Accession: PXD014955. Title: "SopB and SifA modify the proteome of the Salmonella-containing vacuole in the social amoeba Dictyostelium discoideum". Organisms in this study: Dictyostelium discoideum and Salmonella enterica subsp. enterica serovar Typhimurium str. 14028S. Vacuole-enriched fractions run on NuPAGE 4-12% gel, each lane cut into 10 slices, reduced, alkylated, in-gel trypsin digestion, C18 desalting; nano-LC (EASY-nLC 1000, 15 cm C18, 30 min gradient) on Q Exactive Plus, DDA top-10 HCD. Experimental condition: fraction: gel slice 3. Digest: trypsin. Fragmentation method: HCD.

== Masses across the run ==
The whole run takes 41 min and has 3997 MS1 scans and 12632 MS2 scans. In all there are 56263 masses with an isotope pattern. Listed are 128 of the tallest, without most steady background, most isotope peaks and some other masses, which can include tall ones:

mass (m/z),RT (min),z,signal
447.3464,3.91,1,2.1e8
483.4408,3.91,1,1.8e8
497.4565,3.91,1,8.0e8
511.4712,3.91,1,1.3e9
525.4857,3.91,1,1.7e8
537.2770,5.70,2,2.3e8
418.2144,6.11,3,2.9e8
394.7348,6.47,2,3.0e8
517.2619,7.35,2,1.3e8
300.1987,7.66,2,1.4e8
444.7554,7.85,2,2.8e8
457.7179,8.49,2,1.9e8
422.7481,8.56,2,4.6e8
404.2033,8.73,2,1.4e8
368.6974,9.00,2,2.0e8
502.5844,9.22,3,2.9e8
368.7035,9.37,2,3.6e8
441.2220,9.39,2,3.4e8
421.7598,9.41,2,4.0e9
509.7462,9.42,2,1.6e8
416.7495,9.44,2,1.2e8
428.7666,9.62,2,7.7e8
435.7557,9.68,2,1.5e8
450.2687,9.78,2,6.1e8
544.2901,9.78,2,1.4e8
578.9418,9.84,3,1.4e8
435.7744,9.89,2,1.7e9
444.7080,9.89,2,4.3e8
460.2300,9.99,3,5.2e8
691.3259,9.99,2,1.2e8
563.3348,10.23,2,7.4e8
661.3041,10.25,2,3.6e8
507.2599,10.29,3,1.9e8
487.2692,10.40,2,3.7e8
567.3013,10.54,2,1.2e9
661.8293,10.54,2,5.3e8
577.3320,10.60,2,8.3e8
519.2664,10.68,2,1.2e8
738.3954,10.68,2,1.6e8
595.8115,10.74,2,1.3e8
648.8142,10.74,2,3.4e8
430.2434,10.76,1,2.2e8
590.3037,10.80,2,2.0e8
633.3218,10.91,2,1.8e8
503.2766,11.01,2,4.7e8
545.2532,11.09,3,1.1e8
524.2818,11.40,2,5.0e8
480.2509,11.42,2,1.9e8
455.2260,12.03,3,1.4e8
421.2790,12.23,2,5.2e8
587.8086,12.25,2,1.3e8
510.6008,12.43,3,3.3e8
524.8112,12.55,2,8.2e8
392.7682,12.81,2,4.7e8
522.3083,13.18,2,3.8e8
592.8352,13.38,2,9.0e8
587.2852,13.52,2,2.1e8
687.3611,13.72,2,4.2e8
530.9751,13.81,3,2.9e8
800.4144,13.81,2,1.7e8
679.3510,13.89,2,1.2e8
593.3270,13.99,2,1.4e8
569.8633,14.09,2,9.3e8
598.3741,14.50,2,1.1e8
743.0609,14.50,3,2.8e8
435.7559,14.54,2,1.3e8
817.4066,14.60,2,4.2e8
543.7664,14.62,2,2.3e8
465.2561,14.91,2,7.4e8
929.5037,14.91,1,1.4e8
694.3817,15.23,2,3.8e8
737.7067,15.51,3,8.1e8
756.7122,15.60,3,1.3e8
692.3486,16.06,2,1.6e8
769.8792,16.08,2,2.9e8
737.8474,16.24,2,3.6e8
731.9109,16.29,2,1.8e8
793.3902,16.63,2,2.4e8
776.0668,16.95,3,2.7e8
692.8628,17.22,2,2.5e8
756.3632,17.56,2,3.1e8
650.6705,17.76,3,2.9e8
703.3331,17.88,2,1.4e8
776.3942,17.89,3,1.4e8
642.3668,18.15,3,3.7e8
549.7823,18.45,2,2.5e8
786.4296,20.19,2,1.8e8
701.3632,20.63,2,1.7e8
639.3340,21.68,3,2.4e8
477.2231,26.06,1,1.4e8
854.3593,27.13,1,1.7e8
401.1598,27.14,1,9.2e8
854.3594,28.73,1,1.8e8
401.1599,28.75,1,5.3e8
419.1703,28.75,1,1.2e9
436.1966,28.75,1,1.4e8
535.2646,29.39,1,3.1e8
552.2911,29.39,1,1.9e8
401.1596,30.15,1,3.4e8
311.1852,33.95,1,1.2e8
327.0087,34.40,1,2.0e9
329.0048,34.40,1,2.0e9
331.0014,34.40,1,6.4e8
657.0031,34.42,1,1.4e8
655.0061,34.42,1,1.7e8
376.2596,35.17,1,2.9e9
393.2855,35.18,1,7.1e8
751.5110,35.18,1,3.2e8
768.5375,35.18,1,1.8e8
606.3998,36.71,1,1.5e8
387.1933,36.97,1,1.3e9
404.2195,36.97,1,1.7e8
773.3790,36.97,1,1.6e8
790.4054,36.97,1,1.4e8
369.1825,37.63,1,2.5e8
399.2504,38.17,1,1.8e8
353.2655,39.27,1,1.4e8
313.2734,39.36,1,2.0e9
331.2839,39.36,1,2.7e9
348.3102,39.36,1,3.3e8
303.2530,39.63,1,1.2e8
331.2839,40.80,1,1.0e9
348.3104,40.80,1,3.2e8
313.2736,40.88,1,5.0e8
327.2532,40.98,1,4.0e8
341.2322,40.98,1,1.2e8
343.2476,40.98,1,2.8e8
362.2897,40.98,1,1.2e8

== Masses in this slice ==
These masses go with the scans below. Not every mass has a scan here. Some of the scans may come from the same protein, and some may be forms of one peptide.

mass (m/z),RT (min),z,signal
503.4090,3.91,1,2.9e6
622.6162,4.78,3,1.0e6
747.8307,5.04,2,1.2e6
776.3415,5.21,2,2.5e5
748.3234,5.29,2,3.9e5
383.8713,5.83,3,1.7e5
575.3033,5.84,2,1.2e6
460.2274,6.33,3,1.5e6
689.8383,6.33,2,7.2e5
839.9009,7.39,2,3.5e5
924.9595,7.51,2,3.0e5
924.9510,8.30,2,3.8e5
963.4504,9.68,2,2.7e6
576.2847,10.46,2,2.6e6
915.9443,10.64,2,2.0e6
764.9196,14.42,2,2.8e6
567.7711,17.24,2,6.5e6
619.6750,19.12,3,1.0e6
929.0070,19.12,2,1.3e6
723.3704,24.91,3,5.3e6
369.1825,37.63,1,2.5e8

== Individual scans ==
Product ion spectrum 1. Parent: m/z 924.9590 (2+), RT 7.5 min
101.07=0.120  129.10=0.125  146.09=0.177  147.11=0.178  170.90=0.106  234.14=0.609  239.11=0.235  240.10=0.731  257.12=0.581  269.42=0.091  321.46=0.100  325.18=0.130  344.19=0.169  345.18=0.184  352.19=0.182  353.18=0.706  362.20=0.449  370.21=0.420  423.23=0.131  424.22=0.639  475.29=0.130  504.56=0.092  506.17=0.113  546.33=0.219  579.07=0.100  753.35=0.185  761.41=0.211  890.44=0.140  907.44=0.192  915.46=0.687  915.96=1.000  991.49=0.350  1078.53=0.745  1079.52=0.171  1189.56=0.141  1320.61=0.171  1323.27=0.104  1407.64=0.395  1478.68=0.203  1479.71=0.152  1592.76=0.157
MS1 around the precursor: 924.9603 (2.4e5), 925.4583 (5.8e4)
Matched peaks: {"y1": 147.11, "y2": 234.14, "y3": 362.20, "y4": 475.29, "y5": 546.33, "y7": 761.41, "y8": 890.44, "y9": 991.49, "y10": 1078.53, "y14": 1478.68, "b2": 257.12, "b3": 370.21, "y1-H2O": 129.10, "y3-H2O": 344.19, "y3-NH3": 345.18, "y11-NH3": 1189.56, "b2-H2O": 239.11, "b2-NH3": 240.10, "b3-H2O": 352.19, "b3-NH3": 353.18, "b4-H2O": 423.23, "b4-NH3": 424.22, "b7-NH3": 753.35, "a1": 101.07, "p-H2O++": 915.46, "p-H2O++ 13C": 915.96}
Likeliest peptide: QQLASNQSTESQALQSK picked at isotope +1 0.99
Protein: Zipper-like domain-containing protein (zipA, Q54L07)

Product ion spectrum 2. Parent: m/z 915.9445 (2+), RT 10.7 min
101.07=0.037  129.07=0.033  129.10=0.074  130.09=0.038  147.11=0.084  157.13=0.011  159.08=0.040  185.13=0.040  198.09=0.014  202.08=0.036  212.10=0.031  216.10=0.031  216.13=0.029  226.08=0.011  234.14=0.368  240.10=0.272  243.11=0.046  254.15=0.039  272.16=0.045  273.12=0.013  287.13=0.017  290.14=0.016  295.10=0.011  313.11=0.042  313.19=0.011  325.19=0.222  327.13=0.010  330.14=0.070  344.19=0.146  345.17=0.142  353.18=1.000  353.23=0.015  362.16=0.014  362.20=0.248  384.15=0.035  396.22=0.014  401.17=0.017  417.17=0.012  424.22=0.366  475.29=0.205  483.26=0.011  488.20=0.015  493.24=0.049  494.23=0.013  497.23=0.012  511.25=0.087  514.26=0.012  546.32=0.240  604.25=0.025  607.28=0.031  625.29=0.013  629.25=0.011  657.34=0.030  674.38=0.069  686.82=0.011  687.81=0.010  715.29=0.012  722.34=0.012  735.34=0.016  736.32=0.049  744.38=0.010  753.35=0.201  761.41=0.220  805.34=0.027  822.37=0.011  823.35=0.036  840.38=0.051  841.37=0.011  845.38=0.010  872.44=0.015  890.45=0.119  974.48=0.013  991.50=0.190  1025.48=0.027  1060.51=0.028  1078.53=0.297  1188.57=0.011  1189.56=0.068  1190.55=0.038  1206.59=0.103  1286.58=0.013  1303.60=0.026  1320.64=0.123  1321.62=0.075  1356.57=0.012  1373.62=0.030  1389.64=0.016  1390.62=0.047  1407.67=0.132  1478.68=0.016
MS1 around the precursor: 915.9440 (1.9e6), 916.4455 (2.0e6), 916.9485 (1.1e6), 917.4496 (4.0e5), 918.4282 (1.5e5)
Matched peaks: {"y1": 147.11, "y2": 234.14, "y3": 362.20, "y4": 475.29, "y5": 546.32, "y6": 674.38, "y7": 761.41, "y8": 890.45, "y9": 991.50, "y10": 1078.53, "y11": 1206.59, "y12": 1320.64, "y13": 1407.67, "b2": 240.10, "b3": 353.18, "b4": 424.22, "b5": 511.25, "b6": 625.29, "b7": 753.35, "b8": 840.38, "y1-H2O": 129.10, "y1-NH3": 130.09, "y2-H2O": 216.13, "y3-H2O": 344.19, "y3-NH3": 345.17, "y7-NH3": 744.38, "y8-H2O": 872.44, "y9-NH3": 974.48, "y11-H2O": 1188.57, "y11-NH3": 1189.56, "y12-NH3": 1303.60, "y13-H2O": 1389.64, "b5-H2O": 493.24, "b5-NH3": 494.23, "b6-H2O": 607.28, "b7-H2O": 735.34, "b7-NH3": 736.32, "b8-H2O": 822.37, "b8-NH3": 823.35, "a2": 212.10, "a3": 325.19, "a4": 396.22, "a5": 483.26, "LA-CO internal": 157.13, "AS internal": 159.08, "LA internal": 185.13, "QS-H2O internal": 198.09, "SN internal": 202.08, "QS internal": 216.10, "NQ internal": 243.11, "LAS-H2O internal": 254.15, "LAS internal": 272.16, "ASN internal": 273.12, "SQA internal": 287.13, "QLA internal": 313.19, "SNQ internal": 330.14, "ASNQ internal": 401.17, "SNQS internal": 417.17, "imm Q": 101.07}
Likeliest peptide: (pyro)-QQLASNQSTESQALQSK 0.99
Protein: Zipper-like domain-containing protein (zipA, Q54L07)

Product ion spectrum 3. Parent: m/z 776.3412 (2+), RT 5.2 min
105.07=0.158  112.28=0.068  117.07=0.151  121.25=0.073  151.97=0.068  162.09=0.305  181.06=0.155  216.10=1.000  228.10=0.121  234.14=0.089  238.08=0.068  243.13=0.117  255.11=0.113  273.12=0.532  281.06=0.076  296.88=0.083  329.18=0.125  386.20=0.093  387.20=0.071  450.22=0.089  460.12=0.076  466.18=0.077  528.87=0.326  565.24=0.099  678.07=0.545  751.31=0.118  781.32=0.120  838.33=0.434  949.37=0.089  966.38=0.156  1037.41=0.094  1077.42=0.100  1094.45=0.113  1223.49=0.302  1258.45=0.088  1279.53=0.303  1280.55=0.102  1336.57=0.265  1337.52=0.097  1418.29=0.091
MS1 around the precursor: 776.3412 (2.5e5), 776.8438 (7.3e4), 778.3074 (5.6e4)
Matched peaks: {"y2": 234.14, "y4": 450.22, "y5": 565.24, "y6": 751.31, "y7": 838.33, "y8": 966.38, "y9": 1094.45, "y10": 1223.49, "y11": 1336.57, "b2": 216.10, "b3": 329.18, "y8-NH3": 949.37, "y9-NH3": 1077.42, "LE internal": 243.13}
Likeliest peptide: SQLEQQSE(cam)DSESK 0.70; SQLEQQSED(cam)SESK 0.05; another sequence or form 0.25
Protein: Zipper-like domain-containing protein (zipA, Q54L07), if the peptide is right

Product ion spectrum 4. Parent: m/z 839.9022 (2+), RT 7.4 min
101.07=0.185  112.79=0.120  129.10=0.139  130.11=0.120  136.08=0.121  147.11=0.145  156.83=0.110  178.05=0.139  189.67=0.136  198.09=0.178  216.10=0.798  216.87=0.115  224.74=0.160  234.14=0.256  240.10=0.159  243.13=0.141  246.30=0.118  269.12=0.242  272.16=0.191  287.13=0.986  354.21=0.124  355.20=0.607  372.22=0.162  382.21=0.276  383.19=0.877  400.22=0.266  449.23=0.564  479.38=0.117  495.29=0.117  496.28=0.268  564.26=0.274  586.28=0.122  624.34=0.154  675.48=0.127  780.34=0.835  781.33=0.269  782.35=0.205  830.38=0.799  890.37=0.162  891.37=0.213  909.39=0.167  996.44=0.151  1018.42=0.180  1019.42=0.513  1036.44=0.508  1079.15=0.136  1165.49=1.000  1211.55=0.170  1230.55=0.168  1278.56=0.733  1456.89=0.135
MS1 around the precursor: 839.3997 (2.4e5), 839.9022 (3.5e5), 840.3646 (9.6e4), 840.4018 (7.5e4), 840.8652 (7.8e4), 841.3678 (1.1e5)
Matched peaks: {"y1": 147.11, "y2": 234.14, "y4": 449.23, "y5": 564.26, "y7": 780.34, "y9": 1036.44, "y10": 1165.49, "y11": 1278.56, "b2": 216.10, "b3": 287.13, "b4": 400.22, "y1-H2O": 129.10, "y8-H2O": 890.37, "y8-NH3": 891.37, "y9-NH3": 1019.42, "b2-H2O": 198.09, "b3-H2O": 269.12, "b4-H2O": 382.21, "b4-NH3": 383.19, "b5-H2O": 495.29, "b5-NH3": 496.28, "b6-H2O": 624.34, "b11-H2O": 1211.55, "a1": 101.07, "a4": 372.22, "p-H2O++": 830.38, "LE internal": 243.13, "SAL internal": 272.16}
Likeliest peptide: QSALLEQQSEDSQSK picked at isotope +1 0.99
Protein: Zipper-like domain-containing protein (zipA, Q54L07)

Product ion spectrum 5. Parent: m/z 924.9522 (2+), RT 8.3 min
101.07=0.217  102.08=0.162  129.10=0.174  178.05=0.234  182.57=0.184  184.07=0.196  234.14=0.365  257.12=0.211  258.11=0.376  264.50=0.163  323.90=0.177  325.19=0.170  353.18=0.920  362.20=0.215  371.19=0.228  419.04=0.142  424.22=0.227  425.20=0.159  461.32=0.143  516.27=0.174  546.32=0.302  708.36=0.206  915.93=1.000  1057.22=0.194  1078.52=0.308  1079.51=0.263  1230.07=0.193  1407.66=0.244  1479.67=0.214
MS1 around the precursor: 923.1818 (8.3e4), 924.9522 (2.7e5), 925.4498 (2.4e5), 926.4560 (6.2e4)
Matched peaks: {"y2": 234.14, "y3": 362.20, "y5": 546.32, "y10": 1078.52, "y13": 1407.66, "b2": 258.11, "b3": 371.19, "y1-H2O": 129.10, "b3-H2O": 353.18, "b4-H2O": 424.22, "b4-NH3": 425.20, "a1": 101.07, "p-H2O++": 915.93}
Likeliest peptide: QQ(deam)LASNQSTESQALQSK 0.50; Q(deam)QLASNQSTESQALQSK 0.40
Protein: Zipper-like domain-containing protein (zipA, Q54L07)

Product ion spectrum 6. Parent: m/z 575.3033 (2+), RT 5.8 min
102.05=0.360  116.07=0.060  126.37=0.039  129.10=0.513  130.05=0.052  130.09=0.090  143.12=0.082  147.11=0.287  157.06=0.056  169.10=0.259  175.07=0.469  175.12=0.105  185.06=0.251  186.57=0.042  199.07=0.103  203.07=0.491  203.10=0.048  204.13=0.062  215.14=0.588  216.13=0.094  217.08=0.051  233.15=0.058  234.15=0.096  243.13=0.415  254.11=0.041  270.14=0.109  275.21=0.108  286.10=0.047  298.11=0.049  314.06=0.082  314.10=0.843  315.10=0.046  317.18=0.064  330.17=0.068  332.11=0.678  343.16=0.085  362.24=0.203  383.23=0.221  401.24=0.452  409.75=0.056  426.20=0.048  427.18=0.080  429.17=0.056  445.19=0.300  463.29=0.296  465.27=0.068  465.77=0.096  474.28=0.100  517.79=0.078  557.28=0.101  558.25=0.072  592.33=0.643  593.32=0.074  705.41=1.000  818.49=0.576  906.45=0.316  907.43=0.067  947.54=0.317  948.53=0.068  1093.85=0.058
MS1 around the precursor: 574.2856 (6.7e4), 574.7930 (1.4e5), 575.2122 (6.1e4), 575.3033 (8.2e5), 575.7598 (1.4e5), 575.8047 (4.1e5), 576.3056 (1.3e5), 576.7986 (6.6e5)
Matched peaks: {"y1": 147.11, "y2": 275.21, "y3": 362.24, "y4": 463.29, "y5": 592.33, "y6": 705.41, "y7": 818.49, "y7++": 409.75, "y8": 947.54, "y8++": 474.28, "y9++": 517.79, "b2": 203.07, "b3": 332.11, "b4": 445.19, "y1-H2O": 129.10, "y1-NH3": 130.09, "y7-NH3++": 401.24, "y8-H2O++": 465.27, "b2-H2O": 185.06, "b3-H2O": 314.10, "b4-H2O": 427.18, "a2": 175.07, "SE-H2O internal": 199.07, "EL-CO internal": 215.14, "SK internal": 216.13, "SE internal": 217.08, "EL internal": 243.13, "TSK internal": 317.18, "SEL internal": 330.17, "imm E": 102.05}
Likeliest peptide: DSELLETSKK 0.99
Protein: Zipper-like domain-containing protein (zipA, Q54L07)

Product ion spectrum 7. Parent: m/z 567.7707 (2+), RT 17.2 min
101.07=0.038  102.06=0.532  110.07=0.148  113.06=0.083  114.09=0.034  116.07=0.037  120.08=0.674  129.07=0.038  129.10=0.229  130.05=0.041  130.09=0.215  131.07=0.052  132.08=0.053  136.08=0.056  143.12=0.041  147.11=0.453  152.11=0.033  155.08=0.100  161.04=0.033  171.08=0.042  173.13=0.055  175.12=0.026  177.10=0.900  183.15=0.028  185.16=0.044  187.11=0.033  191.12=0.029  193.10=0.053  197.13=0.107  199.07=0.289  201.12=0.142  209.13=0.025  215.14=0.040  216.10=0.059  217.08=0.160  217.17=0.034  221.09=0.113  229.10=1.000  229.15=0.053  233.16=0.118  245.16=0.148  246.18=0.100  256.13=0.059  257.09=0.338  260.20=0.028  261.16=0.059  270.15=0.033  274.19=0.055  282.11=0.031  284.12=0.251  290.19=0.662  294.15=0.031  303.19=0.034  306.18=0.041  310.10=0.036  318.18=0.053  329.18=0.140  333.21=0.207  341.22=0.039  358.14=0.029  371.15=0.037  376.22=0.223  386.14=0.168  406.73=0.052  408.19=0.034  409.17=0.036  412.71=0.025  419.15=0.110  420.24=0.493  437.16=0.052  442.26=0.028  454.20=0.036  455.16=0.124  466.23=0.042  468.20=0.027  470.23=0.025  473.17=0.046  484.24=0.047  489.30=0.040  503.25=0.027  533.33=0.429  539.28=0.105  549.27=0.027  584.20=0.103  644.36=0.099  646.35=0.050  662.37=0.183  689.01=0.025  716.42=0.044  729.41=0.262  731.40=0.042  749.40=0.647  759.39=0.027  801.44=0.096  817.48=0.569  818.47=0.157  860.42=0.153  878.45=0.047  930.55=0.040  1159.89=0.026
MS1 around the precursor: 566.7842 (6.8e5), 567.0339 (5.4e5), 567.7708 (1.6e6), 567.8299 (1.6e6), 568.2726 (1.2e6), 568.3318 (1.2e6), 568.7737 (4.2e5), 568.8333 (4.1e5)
Matched peaks: {"y1": 147.11, "y2": 246.18, "y3": 333.21, "y4": 420.24, "y5": 533.33, "y6": 662.37, "y7": 749.40, "y8": 878.45, "b2": 257.09, "b3": 386.14, "b4": 473.17, "y1-H2O": 129.10, "y1-NH3": 130.09, "y2-NH3": 229.15, "y6-H2O": 644.36, "y7-H2O": 731.40, "y8-H2O": 860.42, "b4-H2O": 455.16, "b5-H2O": 584.20, "a2": 229.10, "a3": 358.14, "imm E": 102.06}
Likeliest peptide: C(pyrocam)LESELSSVK 0.75; another sequence or form 0.25
Protein: Zipper-like domain-containing protein (zipA, Q54L07), if the peptide is right

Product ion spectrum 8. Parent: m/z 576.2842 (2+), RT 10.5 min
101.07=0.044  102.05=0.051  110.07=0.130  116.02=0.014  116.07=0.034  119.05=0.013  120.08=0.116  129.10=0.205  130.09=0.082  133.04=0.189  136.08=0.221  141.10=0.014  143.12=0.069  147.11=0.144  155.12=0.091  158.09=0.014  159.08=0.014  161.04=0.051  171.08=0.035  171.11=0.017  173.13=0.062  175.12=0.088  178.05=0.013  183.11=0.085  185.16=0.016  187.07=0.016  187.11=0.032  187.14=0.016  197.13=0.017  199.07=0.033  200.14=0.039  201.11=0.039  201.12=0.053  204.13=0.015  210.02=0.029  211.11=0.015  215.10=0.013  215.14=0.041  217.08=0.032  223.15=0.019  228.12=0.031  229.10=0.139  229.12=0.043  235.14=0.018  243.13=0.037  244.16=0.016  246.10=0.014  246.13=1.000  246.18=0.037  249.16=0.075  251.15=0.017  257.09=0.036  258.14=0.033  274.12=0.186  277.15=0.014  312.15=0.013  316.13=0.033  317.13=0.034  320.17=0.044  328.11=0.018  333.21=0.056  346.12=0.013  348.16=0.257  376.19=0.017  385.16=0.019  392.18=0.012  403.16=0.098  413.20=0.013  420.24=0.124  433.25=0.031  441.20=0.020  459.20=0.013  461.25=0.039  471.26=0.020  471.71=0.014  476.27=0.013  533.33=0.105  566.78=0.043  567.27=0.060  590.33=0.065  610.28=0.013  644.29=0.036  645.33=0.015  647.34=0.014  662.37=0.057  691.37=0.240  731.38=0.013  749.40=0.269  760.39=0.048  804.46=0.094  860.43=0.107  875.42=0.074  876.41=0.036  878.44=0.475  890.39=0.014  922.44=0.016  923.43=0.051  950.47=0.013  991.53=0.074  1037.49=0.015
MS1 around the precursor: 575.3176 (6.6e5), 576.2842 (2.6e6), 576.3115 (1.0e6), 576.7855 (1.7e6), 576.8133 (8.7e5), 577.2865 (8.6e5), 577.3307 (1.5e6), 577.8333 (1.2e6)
Matched peaks: {"y1": 147.11, "y2": 246.18, "y3": 333.21, "y4": 420.24, "y5": 533.33, "y6": 662.37, "y7": 749.40, "y8": 878.44, "y9": 991.53, "b2": 274.12, "b3": 403.16, "y1-H2O": 129.10, "y1-NH3": 130.09, "y8-H2O": 860.43, "a1": 133.04, "a2": 246.13, "p-H2O++": 567.27, "LS-CO internal": 173.13, "LS-H2O internal": 183.11, "SV internal": 187.11, "ES-H2O internal": 199.07, "LS internal": 201.12, "LE-CO internal": 215.14, "ES internal": 217.08, "LE internal": 243.13, "ESE-H2O internal": 328.11, "ESE internal": 346.12, "LESE internal": 459.20, "imm E": 102.05}
Likeliest peptide: C(cam)LESELSSVK 0.99
Protein: Zipper-like domain-containing protein (zipA, Q54L07)

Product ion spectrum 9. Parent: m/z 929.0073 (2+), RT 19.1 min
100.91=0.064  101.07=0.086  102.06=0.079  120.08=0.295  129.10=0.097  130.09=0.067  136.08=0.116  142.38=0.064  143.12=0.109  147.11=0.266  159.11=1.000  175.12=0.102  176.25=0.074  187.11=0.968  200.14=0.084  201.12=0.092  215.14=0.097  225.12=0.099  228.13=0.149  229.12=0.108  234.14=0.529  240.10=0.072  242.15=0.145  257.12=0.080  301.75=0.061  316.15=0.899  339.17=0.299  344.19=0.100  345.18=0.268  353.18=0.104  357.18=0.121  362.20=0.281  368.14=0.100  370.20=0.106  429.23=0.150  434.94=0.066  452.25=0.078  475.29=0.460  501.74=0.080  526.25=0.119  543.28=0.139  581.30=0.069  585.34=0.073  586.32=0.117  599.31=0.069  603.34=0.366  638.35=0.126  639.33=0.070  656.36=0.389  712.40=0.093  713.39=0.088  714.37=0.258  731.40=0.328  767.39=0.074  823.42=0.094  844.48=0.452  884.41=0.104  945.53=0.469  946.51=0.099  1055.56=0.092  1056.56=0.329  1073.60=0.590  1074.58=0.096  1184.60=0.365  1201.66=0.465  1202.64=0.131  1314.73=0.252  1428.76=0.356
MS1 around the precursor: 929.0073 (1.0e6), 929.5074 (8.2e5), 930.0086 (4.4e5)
Matched peaks: {"y1": 147.11, "y2": 234.14, "y3": 362.20, "y4": 475.29, "y5": 603.34, "y6": 731.40, "y7": 844.48, "y8": 945.53, "y9": 1073.60, "y10": 1201.66, "y11": 1314.73, "y12": 1428.76, "b2": 187.11, "b3": 316.15, "b4": 429.23, "b5": 543.28, "b6": 656.36, "y1-H2O": 129.10, "y1-NH3": 130.09, "y3-H2O": 344.19, "y3-NH3": 345.18, "y5-H2O": 585.34, "y5-NH3": 586.32, "y6-H2O": 713.39, "y6-NH3": 714.37, "y9-NH3": 1056.56, "b5-NH3": 526.25, "b6-H2O": 638.35, "b6-NH3": 639.33, "b7-NH3": 767.39, "a2": 159.11, "LN-CO internal": 200.14, "VE-CO internal": 201.12, "TL internal": 215.14, "LN internal": 228.13, "VE internal": 229.12, "LQ internal": 242.15, "QQ internal": 257.12, "ELN-H2O internal": 339.17, "ELN internal": 357.18, "LQQ internal": 370.20, "imm Q": 101.07, "imm E": 102.06}
Likeliest peptide: SVELNLQQTLQQLQSK 0.99
Protein: Zipper-like domain-containing protein (zipA, Q54L07)

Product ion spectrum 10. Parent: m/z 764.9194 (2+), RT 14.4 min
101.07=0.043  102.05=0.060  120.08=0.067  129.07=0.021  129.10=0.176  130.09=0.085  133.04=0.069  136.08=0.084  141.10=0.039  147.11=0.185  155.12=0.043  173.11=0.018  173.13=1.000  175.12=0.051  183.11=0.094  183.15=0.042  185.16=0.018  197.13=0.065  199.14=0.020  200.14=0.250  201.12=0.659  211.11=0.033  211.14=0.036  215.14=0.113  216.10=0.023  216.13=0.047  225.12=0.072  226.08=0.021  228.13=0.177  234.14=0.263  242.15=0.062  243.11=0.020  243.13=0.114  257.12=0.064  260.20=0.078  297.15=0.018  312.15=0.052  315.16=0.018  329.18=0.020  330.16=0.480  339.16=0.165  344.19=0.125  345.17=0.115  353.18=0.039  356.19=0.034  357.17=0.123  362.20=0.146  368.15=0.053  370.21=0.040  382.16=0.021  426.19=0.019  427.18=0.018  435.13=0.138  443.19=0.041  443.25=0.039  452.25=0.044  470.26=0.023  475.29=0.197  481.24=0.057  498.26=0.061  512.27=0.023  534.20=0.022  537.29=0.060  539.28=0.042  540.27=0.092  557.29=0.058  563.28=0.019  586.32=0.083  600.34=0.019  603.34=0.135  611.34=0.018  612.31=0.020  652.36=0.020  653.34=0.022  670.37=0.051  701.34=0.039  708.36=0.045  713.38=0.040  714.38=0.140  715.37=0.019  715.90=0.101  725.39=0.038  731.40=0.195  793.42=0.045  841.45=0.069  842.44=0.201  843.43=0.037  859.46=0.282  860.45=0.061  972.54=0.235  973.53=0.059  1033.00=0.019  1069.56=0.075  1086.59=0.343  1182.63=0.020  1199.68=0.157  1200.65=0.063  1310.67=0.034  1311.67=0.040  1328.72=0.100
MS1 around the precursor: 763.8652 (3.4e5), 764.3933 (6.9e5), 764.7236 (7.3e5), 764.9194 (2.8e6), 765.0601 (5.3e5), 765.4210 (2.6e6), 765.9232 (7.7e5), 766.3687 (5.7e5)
Matched peaks: {"y1": 147.11, "y2": 234.14, "y3": 362.20, "y4": 475.29, "y5": 603.34, "y6": 731.40, "y7": 859.46, "y8": 972.54, "y9": 1086.59, "y10": 1199.68, "y10++": 600.34, "y11": 1328.72, "b2": 201.12, "b3": 330.16, "b4": 443.25, "b5": 557.29, "b6": 670.37, "y1-H2O": 129.10, "y1-NH3": 130.09, "y2-H2O": 216.13, "y3-H2O": 344.19, "y3-NH3": 345.17, "y5-NH3": 586.32, "y6-NH3": 714.38, "y7-H2O": 841.45, "y7-NH3": 842.44, "y9-NH3": 1069.56, "y11-NH3": 1311.67, "b2-H2O": 183.11, "b3-H2O": 312.15, "b5-H2O": 539.28, "b5-NH3": 540.27, "b6-H2O": 652.36, "b6-NH3": 653.34, "a2": 173.13, "LN-CO internal": 200.14, "IE-CO internal": 215.14, "QS internal": 216.10, "IE-H2O internal": 225.12, "LN internal": 228.13, "LQ internal": 242.15, "IE internal": 243.13, "QQ internal": 257.12, "LQS internal": 329.18, "ELN-H2O internal": 339.16, "ELN internal": 357.17, "LQQ internal": 370.21, "IELN internal": 470.26, "imm Q": 101.07, "imm E": 102.05}
Likeliest peptide: SIELNLQQQLQSK 0.99
Protein: Zipper-like domain-containing protein (zipA, Q54L07)

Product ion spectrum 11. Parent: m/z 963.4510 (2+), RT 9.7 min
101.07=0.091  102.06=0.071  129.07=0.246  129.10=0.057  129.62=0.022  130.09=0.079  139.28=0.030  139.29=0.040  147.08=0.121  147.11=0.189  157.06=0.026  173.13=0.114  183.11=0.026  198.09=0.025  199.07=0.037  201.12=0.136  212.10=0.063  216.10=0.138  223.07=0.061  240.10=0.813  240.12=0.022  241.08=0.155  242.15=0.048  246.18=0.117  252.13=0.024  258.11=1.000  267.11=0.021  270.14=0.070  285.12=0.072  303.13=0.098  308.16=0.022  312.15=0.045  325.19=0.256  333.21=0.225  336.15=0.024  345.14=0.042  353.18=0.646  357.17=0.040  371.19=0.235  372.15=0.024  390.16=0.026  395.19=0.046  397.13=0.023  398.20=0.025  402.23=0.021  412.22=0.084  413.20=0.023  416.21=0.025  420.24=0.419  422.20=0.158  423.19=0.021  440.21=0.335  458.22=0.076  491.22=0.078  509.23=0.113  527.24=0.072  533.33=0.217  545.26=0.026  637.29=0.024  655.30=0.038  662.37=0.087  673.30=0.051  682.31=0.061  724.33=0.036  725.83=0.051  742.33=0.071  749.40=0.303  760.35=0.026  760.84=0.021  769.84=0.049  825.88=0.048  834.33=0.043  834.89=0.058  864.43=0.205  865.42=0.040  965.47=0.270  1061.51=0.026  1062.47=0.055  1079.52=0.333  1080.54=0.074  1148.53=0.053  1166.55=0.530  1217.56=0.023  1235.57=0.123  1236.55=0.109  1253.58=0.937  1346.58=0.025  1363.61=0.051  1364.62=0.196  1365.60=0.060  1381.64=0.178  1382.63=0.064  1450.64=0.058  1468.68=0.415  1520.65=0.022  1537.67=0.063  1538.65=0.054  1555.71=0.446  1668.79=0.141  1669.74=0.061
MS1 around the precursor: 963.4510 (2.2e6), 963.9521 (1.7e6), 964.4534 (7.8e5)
Matched peaks: {"y1": 147.11, "y2": 246.18, "y3": 333.21, "y4": 420.24, "y5": 533.33, "y6": 662.37, "y7": 749.40, "y8": 864.43, "y9": 965.47, "y10": 1079.52, "y11": 1166.55, "y12": 1253.58, "y13": 1381.64, "y14": 1468.68, "y15": 1555.71, "y16": 1668.79, "y16++": 834.89, "b2": 258.11, "b3": 371.19, "b4": 458.22, "b5": 545.26, "b7": 760.35, "b10": 1062.47, "y1-H2O": 129.10, "y1-NH3": 130.09, "y4-H2O": 402.23, "y10-H2O": 1061.51, "y12-H2O": 1235.57, "y12-NH3": 1236.55, "y13-NH3": 1364.62, "y14-H2O++": 725.83, "y15-NH3++": 769.84, "b2-H2O": 240.10, "b2-NH3": 241.08, "b3-H2O": 353.18, "b4-H2O": 440.21, "b5-H2O": 527.24, "b6-H2O": 655.30, "b7-H2O": 742.33, "a1": 102.06, "LS-CO internal": 173.13, "LS-H2O internal": 183.11, "SQ-H2O internal": 198.09, "LS internal": 201.12, "SQ internal": 216.10, "QL internal": 242.15, "SSQ-H2O internal": 285.12, "SSQ internal": 303.13, "SSQS internal": 390.16, "QLSS internal": 416.21, "imm Q": 101.07}
Likeliest peptide: EQLSSQSSNTDSELSSVK 0.99
Protein: Zipper-like domain-containing protein (zipA, Q54L07)

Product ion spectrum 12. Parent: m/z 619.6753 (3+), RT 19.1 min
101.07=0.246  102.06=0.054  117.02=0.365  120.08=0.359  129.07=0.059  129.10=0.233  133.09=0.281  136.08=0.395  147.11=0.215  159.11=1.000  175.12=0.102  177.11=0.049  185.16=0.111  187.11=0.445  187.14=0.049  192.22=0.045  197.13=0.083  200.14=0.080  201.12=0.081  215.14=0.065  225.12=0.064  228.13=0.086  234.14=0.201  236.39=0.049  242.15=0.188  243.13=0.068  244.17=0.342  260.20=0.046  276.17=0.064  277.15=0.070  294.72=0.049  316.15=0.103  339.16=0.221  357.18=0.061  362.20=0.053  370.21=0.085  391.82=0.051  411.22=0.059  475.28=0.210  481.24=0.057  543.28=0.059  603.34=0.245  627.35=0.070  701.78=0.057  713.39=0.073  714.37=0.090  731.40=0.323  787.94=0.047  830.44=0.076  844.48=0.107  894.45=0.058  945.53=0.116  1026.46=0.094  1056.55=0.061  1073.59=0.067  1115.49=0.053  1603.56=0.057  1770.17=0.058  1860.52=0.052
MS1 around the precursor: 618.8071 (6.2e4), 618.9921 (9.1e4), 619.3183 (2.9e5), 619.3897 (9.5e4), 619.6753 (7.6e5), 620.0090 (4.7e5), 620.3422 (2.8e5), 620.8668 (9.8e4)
Same neutral mass as scan 9, at another charge and at about the same time. The peaks in common include scan 9's y2, y3, y4, y5, y6, y7, y8 and y9.
Matched peaks: {"y1": 147.11, "y2": 234.14, "y3": 362.20, "y4": 475.28, "y5": 603.34, "y6": 731.40, "y7": 844.48, "y8": 945.53, "y9": 1073.59, "b2": 187.11, "b3": 316.15, "b5": 543.28, "y1-H2O": 129.10, "y6-H2O": 713.39, "y6-NH3": 714.37, "y9-NH3": 1056.55, "b4-H2O": 411.22, "b8-H2O": 894.45, "a2": 159.11, "TL-CO internal": 187.14, "TL-H2O internal": 197.13, "LN-CO internal": 200.14, "TL internal": 215.14, "EL-H2O internal": 225.12, "LN internal": 228.13, "LQ internal": 242.15, "EL internal": 243.13, "ELN-H2O internal": 339.16, "ELN internal": 357.18, "LQQ internal": 370.21, "imm Q": 101.07, "imm E": 102.06}
Likeliest peptide: SVELNLQQTLQQLQSK 0.99
Protein: Zipper-like domain-containing protein (zipA, Q54L07)

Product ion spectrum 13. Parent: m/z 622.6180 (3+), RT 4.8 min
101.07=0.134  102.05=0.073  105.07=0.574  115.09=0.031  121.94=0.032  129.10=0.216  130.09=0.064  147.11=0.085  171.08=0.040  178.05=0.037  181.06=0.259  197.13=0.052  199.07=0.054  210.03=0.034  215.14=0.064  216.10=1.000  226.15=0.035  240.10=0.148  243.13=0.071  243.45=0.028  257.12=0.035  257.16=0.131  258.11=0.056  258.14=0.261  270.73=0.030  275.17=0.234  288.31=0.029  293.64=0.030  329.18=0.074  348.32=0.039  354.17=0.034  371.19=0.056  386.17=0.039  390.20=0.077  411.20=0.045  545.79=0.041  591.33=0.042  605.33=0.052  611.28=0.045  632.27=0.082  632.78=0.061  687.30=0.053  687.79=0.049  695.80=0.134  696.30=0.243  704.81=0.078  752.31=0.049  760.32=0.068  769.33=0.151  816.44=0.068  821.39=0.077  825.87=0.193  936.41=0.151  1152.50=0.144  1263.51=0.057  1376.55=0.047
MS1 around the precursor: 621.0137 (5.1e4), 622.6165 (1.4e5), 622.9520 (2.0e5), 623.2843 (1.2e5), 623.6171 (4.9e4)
Matched peaks: {"y1": 147.11, "y2": 275.17, "y3": 390.20, "y5": 605.33, "y7": 821.39, "y7++": 411.20, "y8": 936.41, "y10": 1152.50, "y12++": 704.81, "y13++": 769.33, "y14++": 825.87, "b2": 216.10, "b3": 329.18, "y1-H2O": 129.10, "y1-NH3": 130.09, "y2-H2O": 257.16, "y2-NH3": 258.14, "y11-NH3": 1263.51, "y11-NH3++": 632.27, "y12-H2O++": 695.80, "y12-NH3++": 696.30, "y13-H2O++": 760.32, "b2-NH3": 199.07, "LE-CO internal": 215.14, "EQ-H2O internal": 240.10, "LE internal": 243.13, "QQ internal": 257.12, "EQ internal": 258.11, "QLE internal": 371.19, "EQQ internal": 386.17, "imm Q": 101.07, "imm E": 102.05}
Likeliest peptide: SQLEQQSEDSESKDQK 0.99
Protein: Zipper-like domain-containing protein (zipA, Q54L07)

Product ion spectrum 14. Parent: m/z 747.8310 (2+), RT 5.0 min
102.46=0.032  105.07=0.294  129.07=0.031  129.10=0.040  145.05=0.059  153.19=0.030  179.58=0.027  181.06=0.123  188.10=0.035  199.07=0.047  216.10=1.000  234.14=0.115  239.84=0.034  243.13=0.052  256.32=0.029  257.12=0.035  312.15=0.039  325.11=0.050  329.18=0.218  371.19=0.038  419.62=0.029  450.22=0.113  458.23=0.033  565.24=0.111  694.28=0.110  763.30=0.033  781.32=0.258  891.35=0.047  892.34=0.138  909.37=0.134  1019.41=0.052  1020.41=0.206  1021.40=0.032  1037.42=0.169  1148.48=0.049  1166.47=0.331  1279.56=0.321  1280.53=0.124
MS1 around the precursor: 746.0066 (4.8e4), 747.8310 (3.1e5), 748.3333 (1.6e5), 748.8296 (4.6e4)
Relative to scan 13, this peptide measures about 371.18 Da lighter. Shared peaks include that scan's b2 and b3. Moved by the same mass: scan 13's y5 to 234.14 (y2 here), y7 to 450.22 (y4 here), y8 to 565.24 (y5 here), y10 to 781.32 (y7 here).
Matched peaks: {"y2": 234.14, "y4": 450.22, "y5": 565.24, "y6": 694.28, "y7": 781.32, "y8": 909.37, "y9": 1037.42, "y10": 1166.47, "y11": 1279.56, "b2": 216.10, "b3": 329.18, "b4": 458.23, "y1-H2O": 129.10, "y7-H2O": 763.30, "y8-H2O": 891.35, "y8-NH3": 892.34, "y9-H2O": 1019.41, "y9-NH3": 1020.41, "y10-H2O": 1148.48, "b2-NH3": 199.07, "b3-NH3": 312.15, "a2": 188.10, "LE internal": 243.13, "QQ internal": 257.12, "QLE internal": 371.19}
Likeliest peptide: SQLEQQSEDSESK 0.99
Protein: Zipper-like domain-containing protein (zipA, Q54L07)

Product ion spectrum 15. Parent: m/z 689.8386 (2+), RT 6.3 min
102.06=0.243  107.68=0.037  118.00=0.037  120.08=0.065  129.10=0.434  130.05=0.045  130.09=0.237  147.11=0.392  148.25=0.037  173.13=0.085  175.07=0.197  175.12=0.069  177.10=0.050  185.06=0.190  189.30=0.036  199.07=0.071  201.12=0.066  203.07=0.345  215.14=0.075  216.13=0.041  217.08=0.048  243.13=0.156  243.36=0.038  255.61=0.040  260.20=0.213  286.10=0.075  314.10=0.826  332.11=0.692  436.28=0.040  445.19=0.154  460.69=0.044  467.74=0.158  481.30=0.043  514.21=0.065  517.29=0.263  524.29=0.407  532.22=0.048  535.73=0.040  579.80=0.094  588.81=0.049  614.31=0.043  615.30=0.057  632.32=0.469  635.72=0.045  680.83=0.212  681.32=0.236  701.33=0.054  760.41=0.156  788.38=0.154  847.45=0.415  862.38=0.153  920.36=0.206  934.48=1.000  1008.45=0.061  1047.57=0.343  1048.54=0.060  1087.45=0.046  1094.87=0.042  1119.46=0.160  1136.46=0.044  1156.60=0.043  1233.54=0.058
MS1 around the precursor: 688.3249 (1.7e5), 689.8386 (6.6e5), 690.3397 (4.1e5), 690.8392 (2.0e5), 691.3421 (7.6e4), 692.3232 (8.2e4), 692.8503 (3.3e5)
Matched peaks: {"y1": 147.11, "y2": 260.20, "y4": 517.29, "y5": 632.32, "y6": 760.41, "y7": 847.45, "y8": 934.48, "y8++": 467.74, "y9": 1047.57, "y9++": 524.29, "y10++": 588.81, "b2": 203.07, "b3": 332.11, "b4": 445.19, "b5": 532.22, "b8": 862.38, "b10": 1119.46, "y1-H2O": 129.10, "y1-NH3": 130.09, "y5-H2O": 614.31, "y5-NH3": 615.30, "y10-H2O++": 579.80, "b2-H2O": 185.06, "b3-H2O": 314.10, "b5-H2O": 514.21, "a2": 175.07, "p-H2O++": 680.83, "p-NH3++": 681.32, "LS-CO internal": 173.13, "SE-H2O internal": 199.07, "LS internal": 201.12, "EL-CO internal": 215.14, "SK internal": 216.13, "SE internal": 217.08, "EL internal": 243.13, "imm E": 102.06}
Likeliest peptide: DSELSSKDEQLK 0.99
Protein: Zipper-like domain-containing protein (zipA, Q54L07)

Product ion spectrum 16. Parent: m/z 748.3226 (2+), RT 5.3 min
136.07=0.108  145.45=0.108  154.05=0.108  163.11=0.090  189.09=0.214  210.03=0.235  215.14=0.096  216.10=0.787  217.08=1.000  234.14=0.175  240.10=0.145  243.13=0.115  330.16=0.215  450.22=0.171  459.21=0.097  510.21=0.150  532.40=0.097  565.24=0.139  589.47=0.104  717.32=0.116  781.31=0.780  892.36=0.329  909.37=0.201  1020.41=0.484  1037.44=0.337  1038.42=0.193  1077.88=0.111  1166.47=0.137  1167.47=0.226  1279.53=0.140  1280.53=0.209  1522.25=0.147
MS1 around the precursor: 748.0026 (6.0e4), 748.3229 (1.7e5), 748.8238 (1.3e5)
Compared with scan 14, the neutral mass is about 0.98 Da heavier. The peaks in common include that scan's y2, y4, y5, y7, y8, y9 and y10. Moved by the same mass: scan 14's b2 to 217.08, b3 to 330.16, b4 to 459.21.
Matched peaks: {"y2": 234.14, "y4": 450.22, "y5": 565.24, "y7": 781.31, "y8": 909.37, "y9": 1037.44, "y10": 1166.47, "b2": 217.08, "b3": 330.16, "b4": 459.21, "y8-NH3": 892.36, "y9-NH3": 1020.41, "y9-H2O++": 510.21, "a2": 189.09, "Q(deam)L-CO internal": 215.14, "QS internal": 216.10, "Q(deam)L internal": 243.13}
Likeliest peptide: SQ(deam)LEQQSEDSESK 0.85; another sequence or form 0.15
Protein: Zipper-like domain-containing protein (zipA, Q54L07)

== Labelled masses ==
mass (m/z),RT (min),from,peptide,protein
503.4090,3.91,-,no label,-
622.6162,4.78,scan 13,SQLEQQSEDSESKDQK,zipA
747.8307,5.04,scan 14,SQLEQQSEDSESK,zipA
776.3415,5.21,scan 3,SQLEQQSE(cam)DSESK (uncertain),"zipA, if the peptide is right"
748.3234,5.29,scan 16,SQ(deam)LEQQSEDSESK,zipA
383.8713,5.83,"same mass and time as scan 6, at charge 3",DSELLETSKK,zipA
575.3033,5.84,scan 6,DSELLETSKK,zipA
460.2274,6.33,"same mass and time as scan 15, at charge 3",DSELSSKDEQLK,zipA
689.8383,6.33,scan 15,DSELSSKDEQLK,zipA
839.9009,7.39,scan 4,QSALLEQQSEDSQSK picked at isotope +1,zipA
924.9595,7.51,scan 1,QQLASNQSTESQALQSK picked at isotope +1,zipA
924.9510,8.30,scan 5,QQ(deam)LASNQSTESQALQSK (uncertain),zipA
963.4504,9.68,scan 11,EQLSSQSSNTDSELSSVK,zipA
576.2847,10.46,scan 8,C(cam)LESELSSVK,zipA
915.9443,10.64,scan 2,(pyro)-QQLASNQSTESQALQSK,zipA
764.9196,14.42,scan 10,SIELNLQQQLQSK,zipA
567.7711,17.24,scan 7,C(pyrocam)LESELSSVK (uncertain),"zipA, if the peptide is right"
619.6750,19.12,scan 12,SVELNLQQTLQQLQSK,zipA
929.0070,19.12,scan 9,SVELNLQQTLQQLQSK,zipA
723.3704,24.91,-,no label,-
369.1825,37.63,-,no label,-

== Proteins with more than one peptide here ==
- Scans 1, 2, 4, 5, 6, 8, 9, 10, 11, 12, 13, 14, 15 and 16: 10 peptides of Zipper-like domain-containing protein (zipA, Q54L07). These scans cover residues 450-466, 488-512, 518-533, 542-557 and 595-647 of its 1024 residues. Scans 3 and 7 may belong here too.